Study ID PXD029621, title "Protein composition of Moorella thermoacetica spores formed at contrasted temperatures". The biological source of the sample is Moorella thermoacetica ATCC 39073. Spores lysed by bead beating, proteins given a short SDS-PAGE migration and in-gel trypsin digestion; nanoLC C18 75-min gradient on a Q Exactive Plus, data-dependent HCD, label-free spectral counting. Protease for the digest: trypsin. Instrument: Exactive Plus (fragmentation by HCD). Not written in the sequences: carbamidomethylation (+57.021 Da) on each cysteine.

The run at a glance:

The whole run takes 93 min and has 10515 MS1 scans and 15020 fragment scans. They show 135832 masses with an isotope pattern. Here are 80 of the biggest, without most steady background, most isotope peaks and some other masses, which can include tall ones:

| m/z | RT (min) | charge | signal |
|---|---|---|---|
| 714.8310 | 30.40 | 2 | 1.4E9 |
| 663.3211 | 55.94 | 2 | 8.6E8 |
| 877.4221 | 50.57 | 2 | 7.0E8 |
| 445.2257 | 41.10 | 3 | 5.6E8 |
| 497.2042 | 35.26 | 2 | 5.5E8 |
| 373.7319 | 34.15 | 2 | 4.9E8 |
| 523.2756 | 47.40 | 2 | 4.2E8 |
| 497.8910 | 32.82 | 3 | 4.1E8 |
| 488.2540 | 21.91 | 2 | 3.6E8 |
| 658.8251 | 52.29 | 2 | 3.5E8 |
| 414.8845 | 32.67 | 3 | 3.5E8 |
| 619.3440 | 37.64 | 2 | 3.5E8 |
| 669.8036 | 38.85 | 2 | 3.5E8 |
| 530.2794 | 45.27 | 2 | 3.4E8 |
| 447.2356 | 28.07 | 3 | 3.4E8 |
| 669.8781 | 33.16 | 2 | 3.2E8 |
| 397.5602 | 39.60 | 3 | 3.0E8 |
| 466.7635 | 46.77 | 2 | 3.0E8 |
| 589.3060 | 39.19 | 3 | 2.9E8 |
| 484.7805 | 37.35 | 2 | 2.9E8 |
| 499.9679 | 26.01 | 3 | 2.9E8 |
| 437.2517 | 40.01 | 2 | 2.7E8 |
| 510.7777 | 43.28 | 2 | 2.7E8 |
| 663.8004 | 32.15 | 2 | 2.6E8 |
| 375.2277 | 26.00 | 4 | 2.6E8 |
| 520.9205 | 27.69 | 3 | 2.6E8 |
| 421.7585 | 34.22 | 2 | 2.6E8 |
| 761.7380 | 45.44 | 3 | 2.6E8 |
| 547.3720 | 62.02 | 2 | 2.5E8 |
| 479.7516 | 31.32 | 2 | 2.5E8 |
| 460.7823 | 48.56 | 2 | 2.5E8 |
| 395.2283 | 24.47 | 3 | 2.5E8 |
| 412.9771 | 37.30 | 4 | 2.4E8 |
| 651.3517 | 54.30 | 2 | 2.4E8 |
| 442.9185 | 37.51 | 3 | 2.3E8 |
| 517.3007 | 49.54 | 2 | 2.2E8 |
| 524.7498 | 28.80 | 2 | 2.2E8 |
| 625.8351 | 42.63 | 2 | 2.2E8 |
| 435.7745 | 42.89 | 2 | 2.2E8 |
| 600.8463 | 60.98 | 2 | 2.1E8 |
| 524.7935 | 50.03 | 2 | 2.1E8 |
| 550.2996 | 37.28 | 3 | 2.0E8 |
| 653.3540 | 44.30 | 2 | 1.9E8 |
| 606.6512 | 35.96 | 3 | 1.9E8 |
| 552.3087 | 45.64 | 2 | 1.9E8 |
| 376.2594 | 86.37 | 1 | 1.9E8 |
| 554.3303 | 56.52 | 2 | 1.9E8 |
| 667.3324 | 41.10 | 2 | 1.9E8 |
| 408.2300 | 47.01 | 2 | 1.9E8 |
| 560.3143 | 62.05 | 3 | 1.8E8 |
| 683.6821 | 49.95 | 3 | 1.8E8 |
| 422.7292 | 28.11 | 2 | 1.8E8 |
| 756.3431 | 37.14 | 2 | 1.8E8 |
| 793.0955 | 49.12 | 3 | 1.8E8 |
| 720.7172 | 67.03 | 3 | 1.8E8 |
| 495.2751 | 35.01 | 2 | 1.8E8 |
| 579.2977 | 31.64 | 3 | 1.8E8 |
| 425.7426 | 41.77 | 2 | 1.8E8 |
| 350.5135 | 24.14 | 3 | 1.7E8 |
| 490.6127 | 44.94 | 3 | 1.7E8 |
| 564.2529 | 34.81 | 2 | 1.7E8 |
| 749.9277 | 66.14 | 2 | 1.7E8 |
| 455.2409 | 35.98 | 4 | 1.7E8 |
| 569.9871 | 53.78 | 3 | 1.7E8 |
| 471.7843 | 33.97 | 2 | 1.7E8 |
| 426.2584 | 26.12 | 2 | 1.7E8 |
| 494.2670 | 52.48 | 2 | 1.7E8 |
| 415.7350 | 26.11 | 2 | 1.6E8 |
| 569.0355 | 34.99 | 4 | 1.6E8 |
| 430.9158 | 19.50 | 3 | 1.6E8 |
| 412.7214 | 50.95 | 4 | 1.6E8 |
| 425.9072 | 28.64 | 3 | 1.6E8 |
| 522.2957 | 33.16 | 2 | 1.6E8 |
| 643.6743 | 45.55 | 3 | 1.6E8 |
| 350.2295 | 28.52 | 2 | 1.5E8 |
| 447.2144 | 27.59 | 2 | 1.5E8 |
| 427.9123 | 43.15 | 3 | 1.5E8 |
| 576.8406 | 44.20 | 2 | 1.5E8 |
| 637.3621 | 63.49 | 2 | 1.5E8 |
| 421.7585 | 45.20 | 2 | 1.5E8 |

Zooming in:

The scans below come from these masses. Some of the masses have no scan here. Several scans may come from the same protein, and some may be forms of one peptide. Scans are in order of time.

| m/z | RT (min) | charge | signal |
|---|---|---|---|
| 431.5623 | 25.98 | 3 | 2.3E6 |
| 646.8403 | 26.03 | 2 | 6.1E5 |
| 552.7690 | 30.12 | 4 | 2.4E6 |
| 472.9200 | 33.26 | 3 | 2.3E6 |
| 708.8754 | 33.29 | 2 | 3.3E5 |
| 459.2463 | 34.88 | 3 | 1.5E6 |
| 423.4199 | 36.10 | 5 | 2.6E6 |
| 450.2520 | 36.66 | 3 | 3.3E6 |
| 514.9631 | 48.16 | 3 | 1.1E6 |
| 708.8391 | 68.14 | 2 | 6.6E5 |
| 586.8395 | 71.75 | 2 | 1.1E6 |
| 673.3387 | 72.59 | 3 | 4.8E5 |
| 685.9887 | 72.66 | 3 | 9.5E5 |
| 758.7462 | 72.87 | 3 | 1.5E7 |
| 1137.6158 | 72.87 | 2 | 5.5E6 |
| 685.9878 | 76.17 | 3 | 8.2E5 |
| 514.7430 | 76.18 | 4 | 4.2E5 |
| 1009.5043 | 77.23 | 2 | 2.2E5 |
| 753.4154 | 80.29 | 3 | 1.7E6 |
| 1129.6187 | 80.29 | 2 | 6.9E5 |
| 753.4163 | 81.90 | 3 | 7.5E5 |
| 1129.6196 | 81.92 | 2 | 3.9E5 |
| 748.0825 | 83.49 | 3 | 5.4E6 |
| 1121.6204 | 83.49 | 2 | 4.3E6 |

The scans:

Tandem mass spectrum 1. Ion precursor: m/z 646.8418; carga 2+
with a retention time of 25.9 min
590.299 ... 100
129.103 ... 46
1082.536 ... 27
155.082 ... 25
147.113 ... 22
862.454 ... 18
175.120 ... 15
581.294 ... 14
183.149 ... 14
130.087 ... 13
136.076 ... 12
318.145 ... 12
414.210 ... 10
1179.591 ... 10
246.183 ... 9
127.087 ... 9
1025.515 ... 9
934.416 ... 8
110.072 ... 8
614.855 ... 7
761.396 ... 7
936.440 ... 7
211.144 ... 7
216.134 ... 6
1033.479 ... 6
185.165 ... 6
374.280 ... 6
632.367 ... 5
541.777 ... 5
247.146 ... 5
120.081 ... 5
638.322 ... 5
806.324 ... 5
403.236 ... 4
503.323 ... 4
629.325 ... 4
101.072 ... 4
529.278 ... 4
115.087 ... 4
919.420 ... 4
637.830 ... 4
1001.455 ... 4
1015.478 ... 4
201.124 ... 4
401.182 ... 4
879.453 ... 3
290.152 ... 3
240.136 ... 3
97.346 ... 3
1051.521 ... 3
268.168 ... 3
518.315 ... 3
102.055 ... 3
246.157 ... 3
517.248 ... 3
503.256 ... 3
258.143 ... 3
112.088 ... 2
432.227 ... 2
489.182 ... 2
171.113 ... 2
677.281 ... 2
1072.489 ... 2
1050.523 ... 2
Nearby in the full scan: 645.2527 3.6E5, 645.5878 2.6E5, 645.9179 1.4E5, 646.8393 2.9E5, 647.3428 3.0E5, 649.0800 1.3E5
Assigned peaks: 147.113 = y1; 246.183 = y2; 374.280 = y3; 503.323 = y4; 632.367 = y5; 761.396 = y6; 862.454 = y7; 1025.515 = y8; 1082.536 = y9; 541.777 = y9++; 1179.591 = y10; 590.299 = y10++; 211.144 = b2; 268.168 = b3; 919.420 = b8; 129.103 = y1-H2O; 130.087 = y1-NH3; 581.294 = y10-H2O++; 183.149 = a2; 637.830 = p-H2O++; 638.322 = p-NH3++; 127.087 = internal PG-CO; 155.082 = internal PG; 318.145 = internal PGY; 489.182 = internal TEEE; 677.281 = internal PGYTEE; 102.055 = immonium E; 136.076 = immonium Y
Candidate: IPGYTEEEKVK
Match probability: 0.99

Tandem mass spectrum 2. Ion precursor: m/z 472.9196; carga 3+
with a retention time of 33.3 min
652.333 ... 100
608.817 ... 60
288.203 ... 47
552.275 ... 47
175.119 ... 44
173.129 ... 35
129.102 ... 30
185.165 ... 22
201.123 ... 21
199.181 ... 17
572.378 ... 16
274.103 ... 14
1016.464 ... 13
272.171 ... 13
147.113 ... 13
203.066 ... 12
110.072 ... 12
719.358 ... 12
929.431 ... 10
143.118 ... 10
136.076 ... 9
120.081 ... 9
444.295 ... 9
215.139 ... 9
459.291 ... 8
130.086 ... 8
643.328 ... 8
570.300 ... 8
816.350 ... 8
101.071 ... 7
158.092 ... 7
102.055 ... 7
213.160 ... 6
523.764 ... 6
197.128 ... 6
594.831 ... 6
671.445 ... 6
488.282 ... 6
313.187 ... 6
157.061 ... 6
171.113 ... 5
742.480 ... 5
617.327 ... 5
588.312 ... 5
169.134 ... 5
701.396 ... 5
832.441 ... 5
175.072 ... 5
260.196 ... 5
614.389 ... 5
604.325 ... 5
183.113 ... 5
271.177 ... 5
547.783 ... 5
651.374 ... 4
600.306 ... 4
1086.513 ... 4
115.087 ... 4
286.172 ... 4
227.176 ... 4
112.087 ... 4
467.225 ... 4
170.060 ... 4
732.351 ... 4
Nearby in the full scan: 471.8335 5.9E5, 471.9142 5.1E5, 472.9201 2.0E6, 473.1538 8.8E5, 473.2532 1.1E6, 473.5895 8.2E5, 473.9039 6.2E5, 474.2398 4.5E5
Assigned peaks: 175.119 = y1; 288.203 = y2; 488.282 = y4; 617.327 = y5; 732.351 = y6; 523.764 = y9++; 552.275 = y10++; 608.817 = y11++; 652.333 = y12++; 201.123 = b2; 158.092 = y1-NH3; 271.177 = y2-NH3; 1086.513 = y10-NH3; 643.328 = y12-H2O++; 183.113 = b2-H2O; 173.129 = a2; 143.118 = internal LG-CO; 171.113 = internal LG; 102.055 = immonium E; 112.087 = immonium R-NH3
Candidate: ISLGGTRDEAEIR
Match probability: 0.99

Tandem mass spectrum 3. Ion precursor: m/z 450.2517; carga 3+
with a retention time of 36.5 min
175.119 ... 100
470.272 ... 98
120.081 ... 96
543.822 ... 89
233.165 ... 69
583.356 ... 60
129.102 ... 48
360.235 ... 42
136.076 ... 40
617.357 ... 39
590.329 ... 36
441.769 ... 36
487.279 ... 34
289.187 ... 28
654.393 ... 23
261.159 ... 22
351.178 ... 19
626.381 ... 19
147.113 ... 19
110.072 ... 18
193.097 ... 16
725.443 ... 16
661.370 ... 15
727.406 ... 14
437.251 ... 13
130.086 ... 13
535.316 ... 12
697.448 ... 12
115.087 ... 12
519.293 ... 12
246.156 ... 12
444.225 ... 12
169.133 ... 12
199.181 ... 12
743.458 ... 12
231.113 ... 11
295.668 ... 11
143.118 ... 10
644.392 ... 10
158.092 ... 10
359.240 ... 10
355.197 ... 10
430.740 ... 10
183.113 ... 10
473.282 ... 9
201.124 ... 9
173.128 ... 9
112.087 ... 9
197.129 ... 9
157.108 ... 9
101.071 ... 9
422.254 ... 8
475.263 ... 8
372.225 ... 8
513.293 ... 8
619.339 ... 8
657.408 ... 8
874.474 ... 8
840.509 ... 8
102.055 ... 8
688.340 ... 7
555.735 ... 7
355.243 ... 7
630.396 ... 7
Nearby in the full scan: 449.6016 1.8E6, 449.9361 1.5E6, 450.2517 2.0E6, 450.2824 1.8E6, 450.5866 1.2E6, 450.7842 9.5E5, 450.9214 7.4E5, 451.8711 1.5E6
Assigned peaks: no assignments
Candidate: not identified

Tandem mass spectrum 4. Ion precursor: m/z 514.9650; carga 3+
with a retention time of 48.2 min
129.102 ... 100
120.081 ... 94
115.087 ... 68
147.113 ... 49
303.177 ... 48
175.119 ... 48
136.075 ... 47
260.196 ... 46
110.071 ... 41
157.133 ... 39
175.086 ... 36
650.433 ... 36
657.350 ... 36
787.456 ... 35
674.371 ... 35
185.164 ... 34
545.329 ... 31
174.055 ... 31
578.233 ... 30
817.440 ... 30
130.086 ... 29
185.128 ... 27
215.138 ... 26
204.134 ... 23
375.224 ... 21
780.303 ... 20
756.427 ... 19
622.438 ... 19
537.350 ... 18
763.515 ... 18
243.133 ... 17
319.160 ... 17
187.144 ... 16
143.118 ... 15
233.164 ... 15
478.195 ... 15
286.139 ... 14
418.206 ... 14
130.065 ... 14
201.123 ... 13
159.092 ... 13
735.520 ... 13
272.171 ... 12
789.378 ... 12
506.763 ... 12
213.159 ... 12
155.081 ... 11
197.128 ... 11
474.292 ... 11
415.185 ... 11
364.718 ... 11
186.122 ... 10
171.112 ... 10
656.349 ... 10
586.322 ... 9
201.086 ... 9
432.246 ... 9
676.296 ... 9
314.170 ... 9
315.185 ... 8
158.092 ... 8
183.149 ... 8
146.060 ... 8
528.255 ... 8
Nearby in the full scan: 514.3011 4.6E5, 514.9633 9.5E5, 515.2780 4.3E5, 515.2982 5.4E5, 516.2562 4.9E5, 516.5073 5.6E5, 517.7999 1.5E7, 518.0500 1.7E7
Assigned peaks: 147.113 = y1; 260.196 = y2; 375.224 = y3; 474.292 = y4; 545.329 = y5; 674.371 = y6; 787.456 = y7; 215.138 = b2; 586.322 = b5; 657.350 = b6; 756.427 = b7; 129.102 = y1-H2O; 130.086 = y1-NH3; 197.128 = b2-H2O; 187.144 = a2; 286.139 = internal AVD; 314.170 = internal LEA; 415.185 = internal EAVD
Candidate: LTDKQAVLEAVDIK
Match probability: 0.99

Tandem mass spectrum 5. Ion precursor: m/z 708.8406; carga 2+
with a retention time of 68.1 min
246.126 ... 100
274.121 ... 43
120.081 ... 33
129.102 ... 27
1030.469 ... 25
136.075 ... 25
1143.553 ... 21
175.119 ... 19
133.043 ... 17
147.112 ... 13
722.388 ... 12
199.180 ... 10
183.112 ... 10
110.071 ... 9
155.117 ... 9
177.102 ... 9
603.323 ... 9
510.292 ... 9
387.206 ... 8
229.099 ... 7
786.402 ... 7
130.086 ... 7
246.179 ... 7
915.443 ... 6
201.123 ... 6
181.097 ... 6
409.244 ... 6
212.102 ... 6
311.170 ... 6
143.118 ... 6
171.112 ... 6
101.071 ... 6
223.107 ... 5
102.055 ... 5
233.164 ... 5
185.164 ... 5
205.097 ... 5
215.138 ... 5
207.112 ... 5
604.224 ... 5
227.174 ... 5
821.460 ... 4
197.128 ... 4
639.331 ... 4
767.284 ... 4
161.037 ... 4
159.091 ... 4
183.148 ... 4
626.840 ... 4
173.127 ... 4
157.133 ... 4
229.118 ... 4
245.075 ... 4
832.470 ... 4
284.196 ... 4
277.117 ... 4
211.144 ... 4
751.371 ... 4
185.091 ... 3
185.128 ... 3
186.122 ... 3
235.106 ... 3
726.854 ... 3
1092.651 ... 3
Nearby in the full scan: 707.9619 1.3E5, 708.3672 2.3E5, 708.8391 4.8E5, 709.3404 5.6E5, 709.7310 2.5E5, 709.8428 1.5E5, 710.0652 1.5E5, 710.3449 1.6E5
Assigned peaks: 147.112 = y1; 246.179 = y2; 409.244 = y3; 510.292 = y4; 639.331 = y5; 786.402 = y6; 915.443 = y7; 1030.469 = y8; 1143.553 = y9; 274.121 = b2; 387.206 = b3; 129.102 = y1-H2O; 130.086 = y1-NH3; 133.043 = a1; 246.126 = a2; 199.180 = internal LI-CO; 201.123 = internal ID-CO; 227.174 = internal LI; 229.118 = internal ID; 245.075 = internal DE; 277.117 = internal EF; 102.055 = immonium E; 120.081 = immonium F; 136.075 = immonium Y
Candidate: CLIDEFETYVK
Match probability: 0.99

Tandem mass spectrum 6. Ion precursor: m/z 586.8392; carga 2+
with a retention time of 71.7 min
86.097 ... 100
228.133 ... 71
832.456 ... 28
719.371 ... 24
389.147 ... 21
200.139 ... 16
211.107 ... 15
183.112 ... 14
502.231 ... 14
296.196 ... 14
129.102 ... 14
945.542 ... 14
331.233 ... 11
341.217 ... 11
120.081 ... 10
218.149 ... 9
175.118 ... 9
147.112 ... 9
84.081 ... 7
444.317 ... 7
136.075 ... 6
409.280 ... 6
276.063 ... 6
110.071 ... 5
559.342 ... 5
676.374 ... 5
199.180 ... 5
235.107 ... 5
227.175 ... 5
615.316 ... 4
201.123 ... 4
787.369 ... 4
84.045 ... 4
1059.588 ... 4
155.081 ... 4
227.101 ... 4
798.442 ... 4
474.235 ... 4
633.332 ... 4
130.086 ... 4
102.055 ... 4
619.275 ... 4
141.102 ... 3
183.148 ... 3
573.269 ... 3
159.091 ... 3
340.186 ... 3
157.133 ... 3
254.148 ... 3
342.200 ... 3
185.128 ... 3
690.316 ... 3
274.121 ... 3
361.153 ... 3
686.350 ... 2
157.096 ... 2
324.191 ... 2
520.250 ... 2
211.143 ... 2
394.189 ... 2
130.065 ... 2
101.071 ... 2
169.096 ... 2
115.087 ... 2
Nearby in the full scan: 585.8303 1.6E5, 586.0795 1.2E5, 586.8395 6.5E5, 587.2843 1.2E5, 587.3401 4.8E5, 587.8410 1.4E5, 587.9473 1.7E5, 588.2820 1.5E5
Assigned peaks: 147.112 = y1; 218.149 = y2; 331.233 = y3; 444.317 = y4; 559.342 = y5; 719.371 = y6; 832.456 = y7; 945.542 = y8; 1059.588 = y9; 228.133 = b2; 341.217 = b3; 129.102 = y1-H2O; 130.086 = y1-NH3; 201.123 = y2-NH3; 211.107 = b2-NH3; 324.191 = b3-NH3; 200.139 = a2; 157.133 = internal LA-CO; 185.128 = internal LA; 199.180 = internal IL-CO; 227.175 = internal IL; 274.121 = internal LC; 276.063 = internal CD; 342.200 = internal DIL; 389.147 = internal LCD; 502.231 = internal ILCD; 84.081 = immonium K-NH3; 86.097 = immonium L/I
Candidate: LNILCDILAK
Match probability: 0.99

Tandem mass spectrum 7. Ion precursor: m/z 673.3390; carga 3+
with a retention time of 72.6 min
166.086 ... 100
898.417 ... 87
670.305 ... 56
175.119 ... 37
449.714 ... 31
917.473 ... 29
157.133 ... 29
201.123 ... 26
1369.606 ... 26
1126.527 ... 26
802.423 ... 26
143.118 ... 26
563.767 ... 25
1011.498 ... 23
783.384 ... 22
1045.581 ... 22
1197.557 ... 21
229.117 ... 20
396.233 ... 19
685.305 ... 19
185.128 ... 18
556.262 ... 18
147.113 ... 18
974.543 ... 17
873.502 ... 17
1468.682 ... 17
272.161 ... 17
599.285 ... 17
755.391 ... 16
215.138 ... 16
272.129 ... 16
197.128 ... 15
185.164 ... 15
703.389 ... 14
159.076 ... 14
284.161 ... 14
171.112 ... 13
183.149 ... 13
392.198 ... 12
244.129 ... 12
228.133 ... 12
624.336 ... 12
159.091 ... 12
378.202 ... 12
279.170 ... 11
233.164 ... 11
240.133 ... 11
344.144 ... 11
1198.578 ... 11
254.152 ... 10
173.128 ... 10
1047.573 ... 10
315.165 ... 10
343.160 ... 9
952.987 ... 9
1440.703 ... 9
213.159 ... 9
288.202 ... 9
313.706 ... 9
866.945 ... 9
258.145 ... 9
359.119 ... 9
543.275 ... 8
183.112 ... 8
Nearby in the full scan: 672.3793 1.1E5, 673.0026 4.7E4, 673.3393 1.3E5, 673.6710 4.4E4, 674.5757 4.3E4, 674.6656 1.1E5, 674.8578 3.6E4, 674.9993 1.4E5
Assigned peaks: 166.086 = y1; 279.170 = y2; 396.233 = b4; 556.262 = b5; 670.305 = b6; 783.384 = b7; 392.198 = b7++; 898.417 = b8; 449.714 = b8++; 1011.498 = b9; 1126.527 = b10; 563.767 = b10++; 1197.557 = b11; 599.285 = b11++; 1369.606 = b13; 685.305 = b13++; 1468.682 = b14; 755.391 = a7; 143.118 = internal GL-CO; 159.076 = internal TG; 171.112 = internal GL; 185.164 = internal VI-CO; 197.128 = internal IT-H2O; 201.123 = internal ID-CO; 213.159 = internal VI; 215.138 = internal IT; 228.133 = internal NI; 229.117 = internal ID; 240.133 = internal PAA; 272.161 = internal ITG; 343.160 = internal NID; 344.144 = internal DID; 359.119 = internal DADG
Candidate: RPAACNIDIDADGVITGLF
Match probability: 0.99

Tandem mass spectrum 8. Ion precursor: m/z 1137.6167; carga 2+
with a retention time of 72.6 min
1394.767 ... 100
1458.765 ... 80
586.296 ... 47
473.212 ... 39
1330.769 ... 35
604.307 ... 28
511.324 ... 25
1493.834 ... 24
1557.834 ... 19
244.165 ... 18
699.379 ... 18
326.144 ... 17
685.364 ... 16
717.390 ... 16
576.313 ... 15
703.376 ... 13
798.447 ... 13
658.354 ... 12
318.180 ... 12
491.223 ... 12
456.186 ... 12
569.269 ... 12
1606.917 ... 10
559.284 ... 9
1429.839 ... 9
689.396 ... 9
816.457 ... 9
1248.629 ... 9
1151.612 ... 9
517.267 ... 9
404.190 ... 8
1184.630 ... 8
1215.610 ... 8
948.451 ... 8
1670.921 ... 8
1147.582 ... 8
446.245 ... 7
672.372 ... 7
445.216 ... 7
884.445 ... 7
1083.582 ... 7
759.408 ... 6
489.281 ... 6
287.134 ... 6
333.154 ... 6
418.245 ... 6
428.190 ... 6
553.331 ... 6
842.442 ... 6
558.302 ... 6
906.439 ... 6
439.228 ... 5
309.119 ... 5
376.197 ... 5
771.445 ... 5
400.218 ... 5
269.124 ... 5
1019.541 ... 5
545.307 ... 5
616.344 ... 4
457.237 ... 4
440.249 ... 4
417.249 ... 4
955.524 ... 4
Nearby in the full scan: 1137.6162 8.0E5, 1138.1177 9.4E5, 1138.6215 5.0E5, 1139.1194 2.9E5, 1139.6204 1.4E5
Assigned peaks: 244.165 = y2; 511.324 = y5; 658.354 = y6; 759.408 = y7; 906.439 = y8; 1147.582 = y11; 1248.629 = y12; 1458.765 = y14; 1557.834 = y15; 1670.921 = y16; 400.218 = b5; 457.237 = b6; 604.307 = b7; 717.390 = b8; 816.457 = b9; 842.442 = y8-CH4SO; 955.524 = y9-CH4SO; 1083.582 = y11-CH4SO; 1184.630 = y12-CH4SO; 1394.767 = y14-CH4SO; 1493.834 = y15-CH4SO; 1606.917 = y16-CH4SO; 439.228 = b6-H2O; 586.296 = b7-H2O; 699.379 = b8-H2O; 798.447 = b9-H2O; 576.313 = a7; 689.396 = a8; 287.134 = internal SAGA; 318.180 = internal GFI; 333.154 = internal GAGF; 417.249 = internal GFIV; 440.249 = internal PITGA; 553.331 = internal PITGAI
Candidate: LSAGAGFIVPITGAIM[+15.9949]TM[+15.9949]PGLPK
Match probability: 0.99

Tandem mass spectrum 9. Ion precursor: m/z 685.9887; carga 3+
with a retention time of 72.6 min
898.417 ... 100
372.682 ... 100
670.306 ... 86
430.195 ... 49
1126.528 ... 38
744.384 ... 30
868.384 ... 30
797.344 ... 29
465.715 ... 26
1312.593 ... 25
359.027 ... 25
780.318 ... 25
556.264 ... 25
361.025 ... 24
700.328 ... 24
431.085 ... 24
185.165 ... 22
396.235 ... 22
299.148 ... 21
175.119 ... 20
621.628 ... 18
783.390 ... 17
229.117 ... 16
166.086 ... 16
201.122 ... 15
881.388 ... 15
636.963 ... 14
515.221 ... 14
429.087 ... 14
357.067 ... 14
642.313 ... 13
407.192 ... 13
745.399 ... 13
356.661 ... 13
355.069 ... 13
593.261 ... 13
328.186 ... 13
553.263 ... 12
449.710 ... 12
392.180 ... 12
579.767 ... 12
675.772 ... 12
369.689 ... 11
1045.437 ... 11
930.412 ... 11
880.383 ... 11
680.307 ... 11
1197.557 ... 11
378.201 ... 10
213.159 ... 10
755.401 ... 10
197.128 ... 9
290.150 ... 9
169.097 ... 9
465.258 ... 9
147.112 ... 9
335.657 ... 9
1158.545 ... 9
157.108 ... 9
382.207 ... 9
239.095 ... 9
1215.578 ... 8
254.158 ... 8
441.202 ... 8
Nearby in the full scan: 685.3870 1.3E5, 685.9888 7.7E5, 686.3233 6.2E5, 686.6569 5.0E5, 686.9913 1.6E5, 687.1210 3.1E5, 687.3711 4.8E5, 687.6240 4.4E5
Against scan 7, the neutral mass is about 37.95 Da heavier. Recurring here: scan 7's b5, b6, b7, b8, b8++, b10, b11 and y1.
Assigned peaks: 166.086 = y1; 930.412 = y9; 1045.437 = y10; 1158.545 = y11; 254.158 = b2; 396.235 = b4; 556.264 = b5; 670.306 = b6; 335.657 = b6++; 783.390 = b7; 898.417 = b8; 449.710 = b8++; 1126.528 = b10; 1197.557 = b11; 675.772 = b12++; 881.388 = b8-NH3; 441.202 = b8-NH3++; 880.383 = b17-H2O++; 642.313 = a6; 680.307 = p-NH3+++
Candidate: RPAACNIDIDADGVITGLF with a calcium ion in place of two protons (+37.947 Da) (unlocalised)
Match probability: 0.90

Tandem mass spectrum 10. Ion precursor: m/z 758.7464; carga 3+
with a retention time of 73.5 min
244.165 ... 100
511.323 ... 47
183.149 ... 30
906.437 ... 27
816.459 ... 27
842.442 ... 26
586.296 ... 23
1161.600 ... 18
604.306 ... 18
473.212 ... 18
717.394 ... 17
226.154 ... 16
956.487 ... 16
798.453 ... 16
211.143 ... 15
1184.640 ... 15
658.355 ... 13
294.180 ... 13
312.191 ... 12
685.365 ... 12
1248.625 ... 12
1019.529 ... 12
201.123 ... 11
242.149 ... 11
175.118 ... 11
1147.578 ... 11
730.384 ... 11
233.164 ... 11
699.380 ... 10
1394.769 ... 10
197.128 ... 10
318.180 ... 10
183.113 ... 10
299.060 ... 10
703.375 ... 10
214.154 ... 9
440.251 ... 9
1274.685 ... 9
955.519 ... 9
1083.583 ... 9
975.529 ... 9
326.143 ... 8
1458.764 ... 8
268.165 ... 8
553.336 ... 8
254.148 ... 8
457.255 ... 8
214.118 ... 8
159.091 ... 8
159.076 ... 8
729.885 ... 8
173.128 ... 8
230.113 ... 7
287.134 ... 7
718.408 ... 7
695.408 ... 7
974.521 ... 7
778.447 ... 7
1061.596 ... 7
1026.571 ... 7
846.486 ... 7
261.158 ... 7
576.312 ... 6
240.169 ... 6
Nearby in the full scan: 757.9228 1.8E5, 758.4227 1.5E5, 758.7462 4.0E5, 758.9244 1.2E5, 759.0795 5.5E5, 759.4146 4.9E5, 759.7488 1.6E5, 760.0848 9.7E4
The same neutral mass as scan 8, in a different charge state. The peaks in common include scan 8's b9, y2, y5, y6, y8, y11, y12 and y14.
Assigned peaks: 244.165 = y2; 511.323 = y5; 658.355 = y6; 906.437 = y8; 1019.529 = y9; 1147.578 = y11; 1248.625 = y12; 1458.764 = y14; 729.885 = y14++; 201.123 = b2; 604.306 = b7; 717.394 = b8; 816.459 = b9; 226.154 = y2-H2O; 695.408 = y7-CH4SO; 842.442 = y8-CH4SO; 955.519 = y9-CH4SO; 1083.583 = y11-CH4SO; 1394.769 = y14-CH4SO; 183.113 = b2-H2O; 254.148 = b3-H2O; 586.296 = b7-H2O; 699.380 = b8-H2O; 798.453 = b9-H2O; 173.128 = a2; 576.312 = a7; 159.076 = internal SA; 183.149 = internal PI-CO; 197.128 = internal VP; 211.143 = internal PI; 230.113 = internal TGA; 233.164 = internal FI-CO; 242.149 = internal GAI; 261.158 = internal FI; 268.165 = internal PGL; 287.134 = internal SAGA; 294.180 = internal PIT-H2O; 312.191 = internal PIT; 318.180 = internal GFI; 440.251 = internal PITGA; 553.336 = internal PITGAI; 730.384 = y14++ isotope
Candidate: LSAGAGFIVPITGAIM[+15.9949]TM[+15.9949]PGLPK
Match probability: 0.99

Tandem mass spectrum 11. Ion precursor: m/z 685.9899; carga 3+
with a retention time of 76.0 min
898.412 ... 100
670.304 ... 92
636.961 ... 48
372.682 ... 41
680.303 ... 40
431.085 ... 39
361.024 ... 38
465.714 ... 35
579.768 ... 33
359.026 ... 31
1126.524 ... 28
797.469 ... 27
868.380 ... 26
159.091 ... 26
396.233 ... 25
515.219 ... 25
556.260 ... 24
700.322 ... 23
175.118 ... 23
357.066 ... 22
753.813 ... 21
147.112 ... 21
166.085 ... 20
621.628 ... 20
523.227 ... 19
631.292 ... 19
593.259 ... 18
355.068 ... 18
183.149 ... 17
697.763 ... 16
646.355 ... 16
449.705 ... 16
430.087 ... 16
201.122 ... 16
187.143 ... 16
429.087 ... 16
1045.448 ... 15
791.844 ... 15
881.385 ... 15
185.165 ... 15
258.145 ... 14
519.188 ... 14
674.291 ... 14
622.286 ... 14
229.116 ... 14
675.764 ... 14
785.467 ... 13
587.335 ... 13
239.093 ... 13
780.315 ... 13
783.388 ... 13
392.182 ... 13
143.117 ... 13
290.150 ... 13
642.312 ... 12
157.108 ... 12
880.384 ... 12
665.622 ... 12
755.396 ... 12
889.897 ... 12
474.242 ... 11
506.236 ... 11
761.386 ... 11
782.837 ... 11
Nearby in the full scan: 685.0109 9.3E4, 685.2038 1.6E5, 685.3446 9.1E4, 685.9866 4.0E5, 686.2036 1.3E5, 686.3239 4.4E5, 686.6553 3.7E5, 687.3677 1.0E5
Same precursor as scan 9, but 3 min later. Shared peaks include scan 9's b6, b7, b8, b8++, b10, b12++, y1 and y10.
Assigned peaks: 166.085 = y1; 1045.448 = y10; 396.233 = b4; 556.260 = b5; 670.304 = b6; 783.388 = b7; 898.412 = b8; 449.705 = b8++; 1126.524 = b10; 675.764 = b12++; 753.813 = b14++; 881.385 = b8-NH3; 880.384 = b17-H2O++; 642.312 = a6; 755.396 = a7; 680.303 = p-NH3+++
Candidate: RPAACNIDIDADGVITGLF plus a calcium ion in place of two protons (+37.947 Da), site not determined
Match probability: 0.90

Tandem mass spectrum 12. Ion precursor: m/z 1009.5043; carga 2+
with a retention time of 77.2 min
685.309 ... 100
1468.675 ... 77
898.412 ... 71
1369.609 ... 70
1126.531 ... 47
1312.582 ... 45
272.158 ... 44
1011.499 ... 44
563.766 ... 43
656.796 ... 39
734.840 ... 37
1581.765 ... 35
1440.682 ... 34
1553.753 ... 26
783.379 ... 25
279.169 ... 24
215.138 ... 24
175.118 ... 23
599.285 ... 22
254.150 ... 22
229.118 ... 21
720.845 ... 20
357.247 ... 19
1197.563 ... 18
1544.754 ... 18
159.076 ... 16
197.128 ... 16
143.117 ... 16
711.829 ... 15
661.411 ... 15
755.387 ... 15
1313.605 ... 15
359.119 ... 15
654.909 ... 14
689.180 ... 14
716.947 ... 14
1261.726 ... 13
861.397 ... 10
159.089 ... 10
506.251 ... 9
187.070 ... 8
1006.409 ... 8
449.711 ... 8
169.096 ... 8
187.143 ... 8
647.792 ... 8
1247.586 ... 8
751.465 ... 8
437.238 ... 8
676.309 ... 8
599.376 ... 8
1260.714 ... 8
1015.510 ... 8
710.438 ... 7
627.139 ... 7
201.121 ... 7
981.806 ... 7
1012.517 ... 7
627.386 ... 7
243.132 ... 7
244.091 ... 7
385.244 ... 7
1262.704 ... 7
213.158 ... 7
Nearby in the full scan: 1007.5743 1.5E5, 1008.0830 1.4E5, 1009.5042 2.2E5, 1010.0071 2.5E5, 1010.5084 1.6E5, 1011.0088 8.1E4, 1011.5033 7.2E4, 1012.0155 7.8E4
The same neutral mass as scan 7, at another charge, but 5 min later. Recurring here: scan 7's b10, b10++, b11, b11++, b13, b13++, b14 and y2.
Assigned peaks: 279.169 = y2; 437.238 = y4; 783.379 = b7; 898.412 = b8; 1011.499 = b9; 506.251 = b9++; 1126.531 = b10; 563.766 = b10++; 1197.563 = b11; 599.285 = b11++; 1312.582 = b12; 656.796 = b12++; 1369.609 = b13; 685.309 = b13++; 1468.675 = b14; 734.840 = b14++; 1581.765 = b15; 647.792 = b12-H2O++; 676.309 = b13-H2O++; 1440.682 = a14; 159.076 = internal TG; 169.096 = internal PA; 187.070 = internal DA; 187.143 = internal IT-CO; 197.128 = internal IT-H2O; 201.121 = internal ID-CO; 213.158 = internal VI; 215.138 = internal IT; 229.118 = internal ID; 244.091 = internal ADG; 254.150 = internal ITG-H2O; 272.158 = internal ITG; 359.119 = internal DADG; 385.244 = internal ITGL
Candidate: RPAACNIDIDADGVITGLF
Match probability: 0.99

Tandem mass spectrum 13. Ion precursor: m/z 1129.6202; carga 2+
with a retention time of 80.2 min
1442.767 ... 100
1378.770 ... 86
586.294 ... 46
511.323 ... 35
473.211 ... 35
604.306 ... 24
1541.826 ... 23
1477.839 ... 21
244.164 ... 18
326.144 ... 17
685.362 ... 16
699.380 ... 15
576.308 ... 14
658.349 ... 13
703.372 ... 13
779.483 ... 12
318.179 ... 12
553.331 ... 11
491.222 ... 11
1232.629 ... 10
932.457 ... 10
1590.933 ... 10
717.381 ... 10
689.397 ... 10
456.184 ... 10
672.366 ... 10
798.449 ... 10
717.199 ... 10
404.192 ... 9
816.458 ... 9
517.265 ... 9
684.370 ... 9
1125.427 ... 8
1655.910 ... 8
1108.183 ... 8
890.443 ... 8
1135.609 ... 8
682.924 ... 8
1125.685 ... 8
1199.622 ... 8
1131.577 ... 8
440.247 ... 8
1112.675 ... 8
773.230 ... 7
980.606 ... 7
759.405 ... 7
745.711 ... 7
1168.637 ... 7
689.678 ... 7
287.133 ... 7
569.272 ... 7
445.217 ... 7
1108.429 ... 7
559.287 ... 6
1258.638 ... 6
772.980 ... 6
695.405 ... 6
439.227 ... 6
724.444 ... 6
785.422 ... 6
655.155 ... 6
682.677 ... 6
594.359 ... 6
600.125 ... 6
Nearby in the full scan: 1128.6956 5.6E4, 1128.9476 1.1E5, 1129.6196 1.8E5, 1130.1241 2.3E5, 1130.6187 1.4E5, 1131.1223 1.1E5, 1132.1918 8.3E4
Relative to scan 10, the neutral mass is about 15.99 Da lighter. The peaks in common include that scan's b7, b8, b9, y2, y5 and y6. Moved by the same mass: scan 10's y8 to 890.443, y11 to 1131.577, y12 to 1232.629, y14 to 1442.767.
Assigned peaks: 244.164 = y2; 511.323 = y5; 658.349 = y6; 759.405 = y7; 890.443 = y8; 1131.577 = y11; 1232.629 = y12; 1442.767 = y14; 1541.826 = y15; 604.306 = b7; 717.381 = b8; 816.458 = b9; 594.359 = y6-CH4SO; 695.405 = y7-CH4SO; 1168.637 = y12-CH4SO; 1378.770 = y14-CH4SO; 1477.839 = y15-CH4SO; 439.227 = b6-H2O; 586.294 = b7-H2O; 699.380 = b8-H2O; 798.449 = b9-H2O; 576.308 = a7; 689.397 = a8; 287.133 = internal SAGA; 318.179 = internal GFI; 440.247 = internal PITGA; 553.331 = internal PITGAI
Candidate: LSAGAGFIVPITGAIMTM[+15.9949]PGLPK
Match probability: 0.90

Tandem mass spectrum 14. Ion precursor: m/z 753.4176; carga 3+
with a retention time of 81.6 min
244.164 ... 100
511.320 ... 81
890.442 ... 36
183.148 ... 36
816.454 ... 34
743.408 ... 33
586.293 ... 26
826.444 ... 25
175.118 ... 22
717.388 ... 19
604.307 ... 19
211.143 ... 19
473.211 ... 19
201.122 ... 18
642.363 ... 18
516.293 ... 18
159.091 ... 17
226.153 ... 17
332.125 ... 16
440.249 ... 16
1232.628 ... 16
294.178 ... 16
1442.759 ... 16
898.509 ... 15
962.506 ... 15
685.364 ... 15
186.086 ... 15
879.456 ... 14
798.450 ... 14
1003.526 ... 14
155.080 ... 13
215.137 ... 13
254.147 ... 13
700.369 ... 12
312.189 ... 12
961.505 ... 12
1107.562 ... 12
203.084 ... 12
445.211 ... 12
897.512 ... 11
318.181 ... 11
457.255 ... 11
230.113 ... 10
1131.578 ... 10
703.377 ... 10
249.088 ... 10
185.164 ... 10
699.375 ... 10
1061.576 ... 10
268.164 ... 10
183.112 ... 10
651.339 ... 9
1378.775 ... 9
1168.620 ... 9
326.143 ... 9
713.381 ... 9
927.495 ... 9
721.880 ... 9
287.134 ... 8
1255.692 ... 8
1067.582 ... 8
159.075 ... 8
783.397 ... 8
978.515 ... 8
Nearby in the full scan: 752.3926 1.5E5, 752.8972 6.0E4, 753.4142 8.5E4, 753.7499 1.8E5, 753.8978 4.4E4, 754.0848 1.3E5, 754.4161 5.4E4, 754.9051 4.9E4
Same neutral mass as scan 13, at another charge. A modification may sit on another residue here, which would move the fragments between the two sites. The peaks in common include that scan's b8, b9, y2, y5, y8, y11, y12 and y14.
Assigned peaks: 244.164 = y2; 511.320 = y5; 642.363 = y6; 743.408 = y7; 890.442 = y8; 1003.526 = y9; 1131.578 = y11; 1232.628 = y12; 1442.759 = y14; 721.880 = y14++; 201.122 = b2; 604.307 = b7; 717.388 = b8; 816.454 = b9; 1255.692 = b14; 226.153 = y2-H2O; 826.444 = y8-CH4SO; 1067.582 = y11-CH4SO; 183.112 = b2-H2O; 254.147 = b3-H2O; 586.293 = b7-H2O; 699.375 = b8-H2O; 798.450 = b9-H2O; 155.080 = internal PG; 159.075 = internal SA; 183.148 = internal PI-CO; 186.086 = internal GAG; 211.143 = internal PI; 215.137 = internal IT; 230.113 = internal TGA; 249.088 = internal M[+15.9949]T; 268.164 = internal PGL; 287.134 = internal SAGA; 294.178 = internal PIT-H2O; 312.189 = internal PIT; 318.181 = internal GFI; 440.249 = internal PITGA
Candidate: LSAGAGFIVPITGAIM[+15.9949]TMPGLPK
Match probability: 0.99

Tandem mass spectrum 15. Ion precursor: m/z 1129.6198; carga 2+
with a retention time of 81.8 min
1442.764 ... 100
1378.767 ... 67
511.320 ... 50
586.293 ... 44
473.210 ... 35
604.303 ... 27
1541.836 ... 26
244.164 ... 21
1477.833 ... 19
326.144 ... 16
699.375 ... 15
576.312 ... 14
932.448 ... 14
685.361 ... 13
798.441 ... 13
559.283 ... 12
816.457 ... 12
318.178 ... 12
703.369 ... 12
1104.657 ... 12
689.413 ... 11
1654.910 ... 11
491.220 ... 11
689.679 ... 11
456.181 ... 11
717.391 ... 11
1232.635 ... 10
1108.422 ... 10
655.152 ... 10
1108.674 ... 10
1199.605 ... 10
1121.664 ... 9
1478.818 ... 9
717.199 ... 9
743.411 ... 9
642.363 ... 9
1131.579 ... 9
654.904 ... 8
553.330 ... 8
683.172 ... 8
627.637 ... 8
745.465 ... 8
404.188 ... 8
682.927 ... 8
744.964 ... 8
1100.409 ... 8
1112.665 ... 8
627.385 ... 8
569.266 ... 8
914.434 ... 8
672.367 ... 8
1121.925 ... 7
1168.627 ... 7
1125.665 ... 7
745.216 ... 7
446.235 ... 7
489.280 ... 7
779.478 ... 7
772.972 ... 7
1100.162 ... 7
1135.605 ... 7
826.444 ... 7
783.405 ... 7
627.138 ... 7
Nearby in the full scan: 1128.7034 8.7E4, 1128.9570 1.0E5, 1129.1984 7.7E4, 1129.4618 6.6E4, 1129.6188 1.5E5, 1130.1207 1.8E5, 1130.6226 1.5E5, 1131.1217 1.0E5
The same precursor as scan 13, but 2 min later. A modification may sit on another residue here, which would move the fragments between the two sites. Shared peaks include scan 13's b8, b9, y2, y5, y11, y12, y14 and y15.
Assigned peaks: 244.164 = y2; 511.320 = y5; 642.363 = y6; 743.411 = y7; 1131.579 = y11; 1232.635 = y12; 1442.764 = y14; 1541.836 = y15; 1654.910 = y16; 604.303 = b7; 717.391 = b8; 816.457 = b9; 826.444 = y8-CH4SO; 1168.627 = y12-CH4SO; 1378.767 = y14-CH4SO; 1477.833 = y15-CH4SO; 586.293 = b7-H2O; 699.375 = b8-H2O; 798.441 = b9-H2O; 576.312 = a7; 318.178 = internal GFI; 553.330 = internal PITGAI
Candidate: LSAGAGFIVPITGAIM[+15.9949]TMPGLPK
Match probability: 0.90

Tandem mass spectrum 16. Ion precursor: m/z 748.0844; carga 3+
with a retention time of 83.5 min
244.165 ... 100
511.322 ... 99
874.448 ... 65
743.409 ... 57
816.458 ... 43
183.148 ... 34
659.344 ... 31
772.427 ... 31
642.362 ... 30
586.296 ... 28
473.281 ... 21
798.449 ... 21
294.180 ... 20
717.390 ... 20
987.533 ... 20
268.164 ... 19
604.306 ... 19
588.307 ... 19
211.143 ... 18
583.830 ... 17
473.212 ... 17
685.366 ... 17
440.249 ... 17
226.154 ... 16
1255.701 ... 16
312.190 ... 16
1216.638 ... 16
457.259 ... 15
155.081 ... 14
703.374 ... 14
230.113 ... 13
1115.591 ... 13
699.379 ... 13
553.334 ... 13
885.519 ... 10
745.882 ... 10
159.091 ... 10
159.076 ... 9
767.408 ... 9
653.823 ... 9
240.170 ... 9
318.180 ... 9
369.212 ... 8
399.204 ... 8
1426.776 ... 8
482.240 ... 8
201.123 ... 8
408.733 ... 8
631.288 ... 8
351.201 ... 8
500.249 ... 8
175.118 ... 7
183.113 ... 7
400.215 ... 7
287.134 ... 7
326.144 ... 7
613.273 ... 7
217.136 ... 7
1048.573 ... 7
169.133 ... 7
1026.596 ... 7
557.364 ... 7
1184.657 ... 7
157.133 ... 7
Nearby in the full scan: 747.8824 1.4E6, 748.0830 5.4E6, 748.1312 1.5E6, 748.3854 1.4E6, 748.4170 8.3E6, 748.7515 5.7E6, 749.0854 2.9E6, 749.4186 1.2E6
Relative to scan 15, the neutral mass is about 15.99 Da lighter. Shared peaks include that scan's b7, b8, b9, y2, y5, y6 and y7. Shifted by that mass: that scan's y11 to 1115.591, y12 to 1216.638, y14 to 1426.776.
Assigned peaks: 244.165 = y2; 511.322 = y5; 642.362 = y6; 743.409 = y7; 874.448 = y8; 987.533 = y9; 1115.591 = y11; 1216.638 = y12; 1426.776 = y14; 201.123 = b2; 400.215 = b5; 604.306 = b7; 717.390 = b8; 816.458 = b9; 1026.596 = b11; 1184.657 = b13; 1255.701 = b14; 226.154 = y2-H2O; 183.113 = b2-H2O; 586.296 = b7-H2O; 699.379 = b8-H2O; 798.449 = b9-H2O; 155.081 = internal PG; 159.076 = internal SA; 183.148 = internal PI-CO; 211.143 = internal PI; 230.113 = internal TGA; 268.164 = internal PGL; 287.134 = internal SAGA; 294.180 = internal PIT-H2O; 312.190 = internal PIT; 318.180 = internal GFI; 369.212 = internal PITG; 399.204 = internal MPGL; 440.249 = internal PITGA; 553.334 = internal PITGAI
Candidate: LSAGAGFIVPITGAIMTMPGLPK
Match probability: 0.99

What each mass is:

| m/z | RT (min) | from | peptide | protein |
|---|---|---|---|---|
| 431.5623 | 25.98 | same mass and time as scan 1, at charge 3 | IPGYTEEEKVK | lon |
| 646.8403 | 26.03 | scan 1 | IPGYTEEEKVK | lon |
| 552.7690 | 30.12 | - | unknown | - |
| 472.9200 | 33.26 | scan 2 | ISLGGTRDEAEIR | lon |
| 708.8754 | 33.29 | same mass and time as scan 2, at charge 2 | ISLGGTRDEAEIR | lon |
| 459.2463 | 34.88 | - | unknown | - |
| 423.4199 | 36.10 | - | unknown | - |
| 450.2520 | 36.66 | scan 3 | unknown | - |
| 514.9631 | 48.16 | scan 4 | LTDKQAVLEAVDIK | lon |
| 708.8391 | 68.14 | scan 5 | CLIDEFETYVK | lon |
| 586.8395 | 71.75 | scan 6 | LNILCDILAK | lon |
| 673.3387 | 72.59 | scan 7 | RPAACNIDIDADGVITGLF | fhs |
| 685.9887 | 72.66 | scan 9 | RPAACNIDIDADGVITGLF + a calcium ion in place of two protons (+37.947 Da) (site open) | fhs |
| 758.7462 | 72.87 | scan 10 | LSAGAGFIVPITGAIM[+15.9949]TM[+15.9949]PGLPK | fhs |
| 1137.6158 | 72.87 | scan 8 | LSAGAGFIVPITGAIM[+15.9949]TM[+15.9949]PGLPK | fhs |
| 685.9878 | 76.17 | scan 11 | RPAACNIDIDADGVITGLF with a calcium ion in place of two protons (+37.947 Da); the site is not settled | fhs |
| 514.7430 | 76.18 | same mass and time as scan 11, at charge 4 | RPAACNIDIDADGVITGLF, carrying a calcium ion in place of two protons (+37.947 Da) at an undetermined site | fhs |
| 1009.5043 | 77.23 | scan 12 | RPAACNIDIDADGVITGLF | fhs |
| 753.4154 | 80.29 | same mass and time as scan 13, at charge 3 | LSAGAGFIVPITGAIMTM[+15.9949]PGLPK | fhs |
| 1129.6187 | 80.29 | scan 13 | LSAGAGFIVPITGAIMTM[+15.9949]PGLPK | fhs |
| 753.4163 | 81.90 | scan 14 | LSAGAGFIVPITGAIM[+15.9949]TMPGLPK | fhs |
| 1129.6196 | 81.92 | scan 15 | LSAGAGFIVPITGAIM[+15.9949]TMPGLPK | fhs |
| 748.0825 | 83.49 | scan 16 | LSAGAGFIVPITGAIMTMPGLPK | fhs |
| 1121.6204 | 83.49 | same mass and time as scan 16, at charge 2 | LSAGAGFIVPITGAIMTMPGLPK | fhs |

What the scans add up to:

- Scans 1, 2, 4, 5 and 6: 5 peptides of Lon protease (lon, Q2RL28). These scans cover residues 127-137, 171-184, 187-196, 374-386 and 485-495 of its 768 residues.
- Scans 7, 8, 9, 10, 11, 12, 13, 14, 15 and 16: 2 peptides of Formate--tetrahydrofolate ligase (fhs, Q2RM91). These scans cover residues 518-559 of its 559 residues.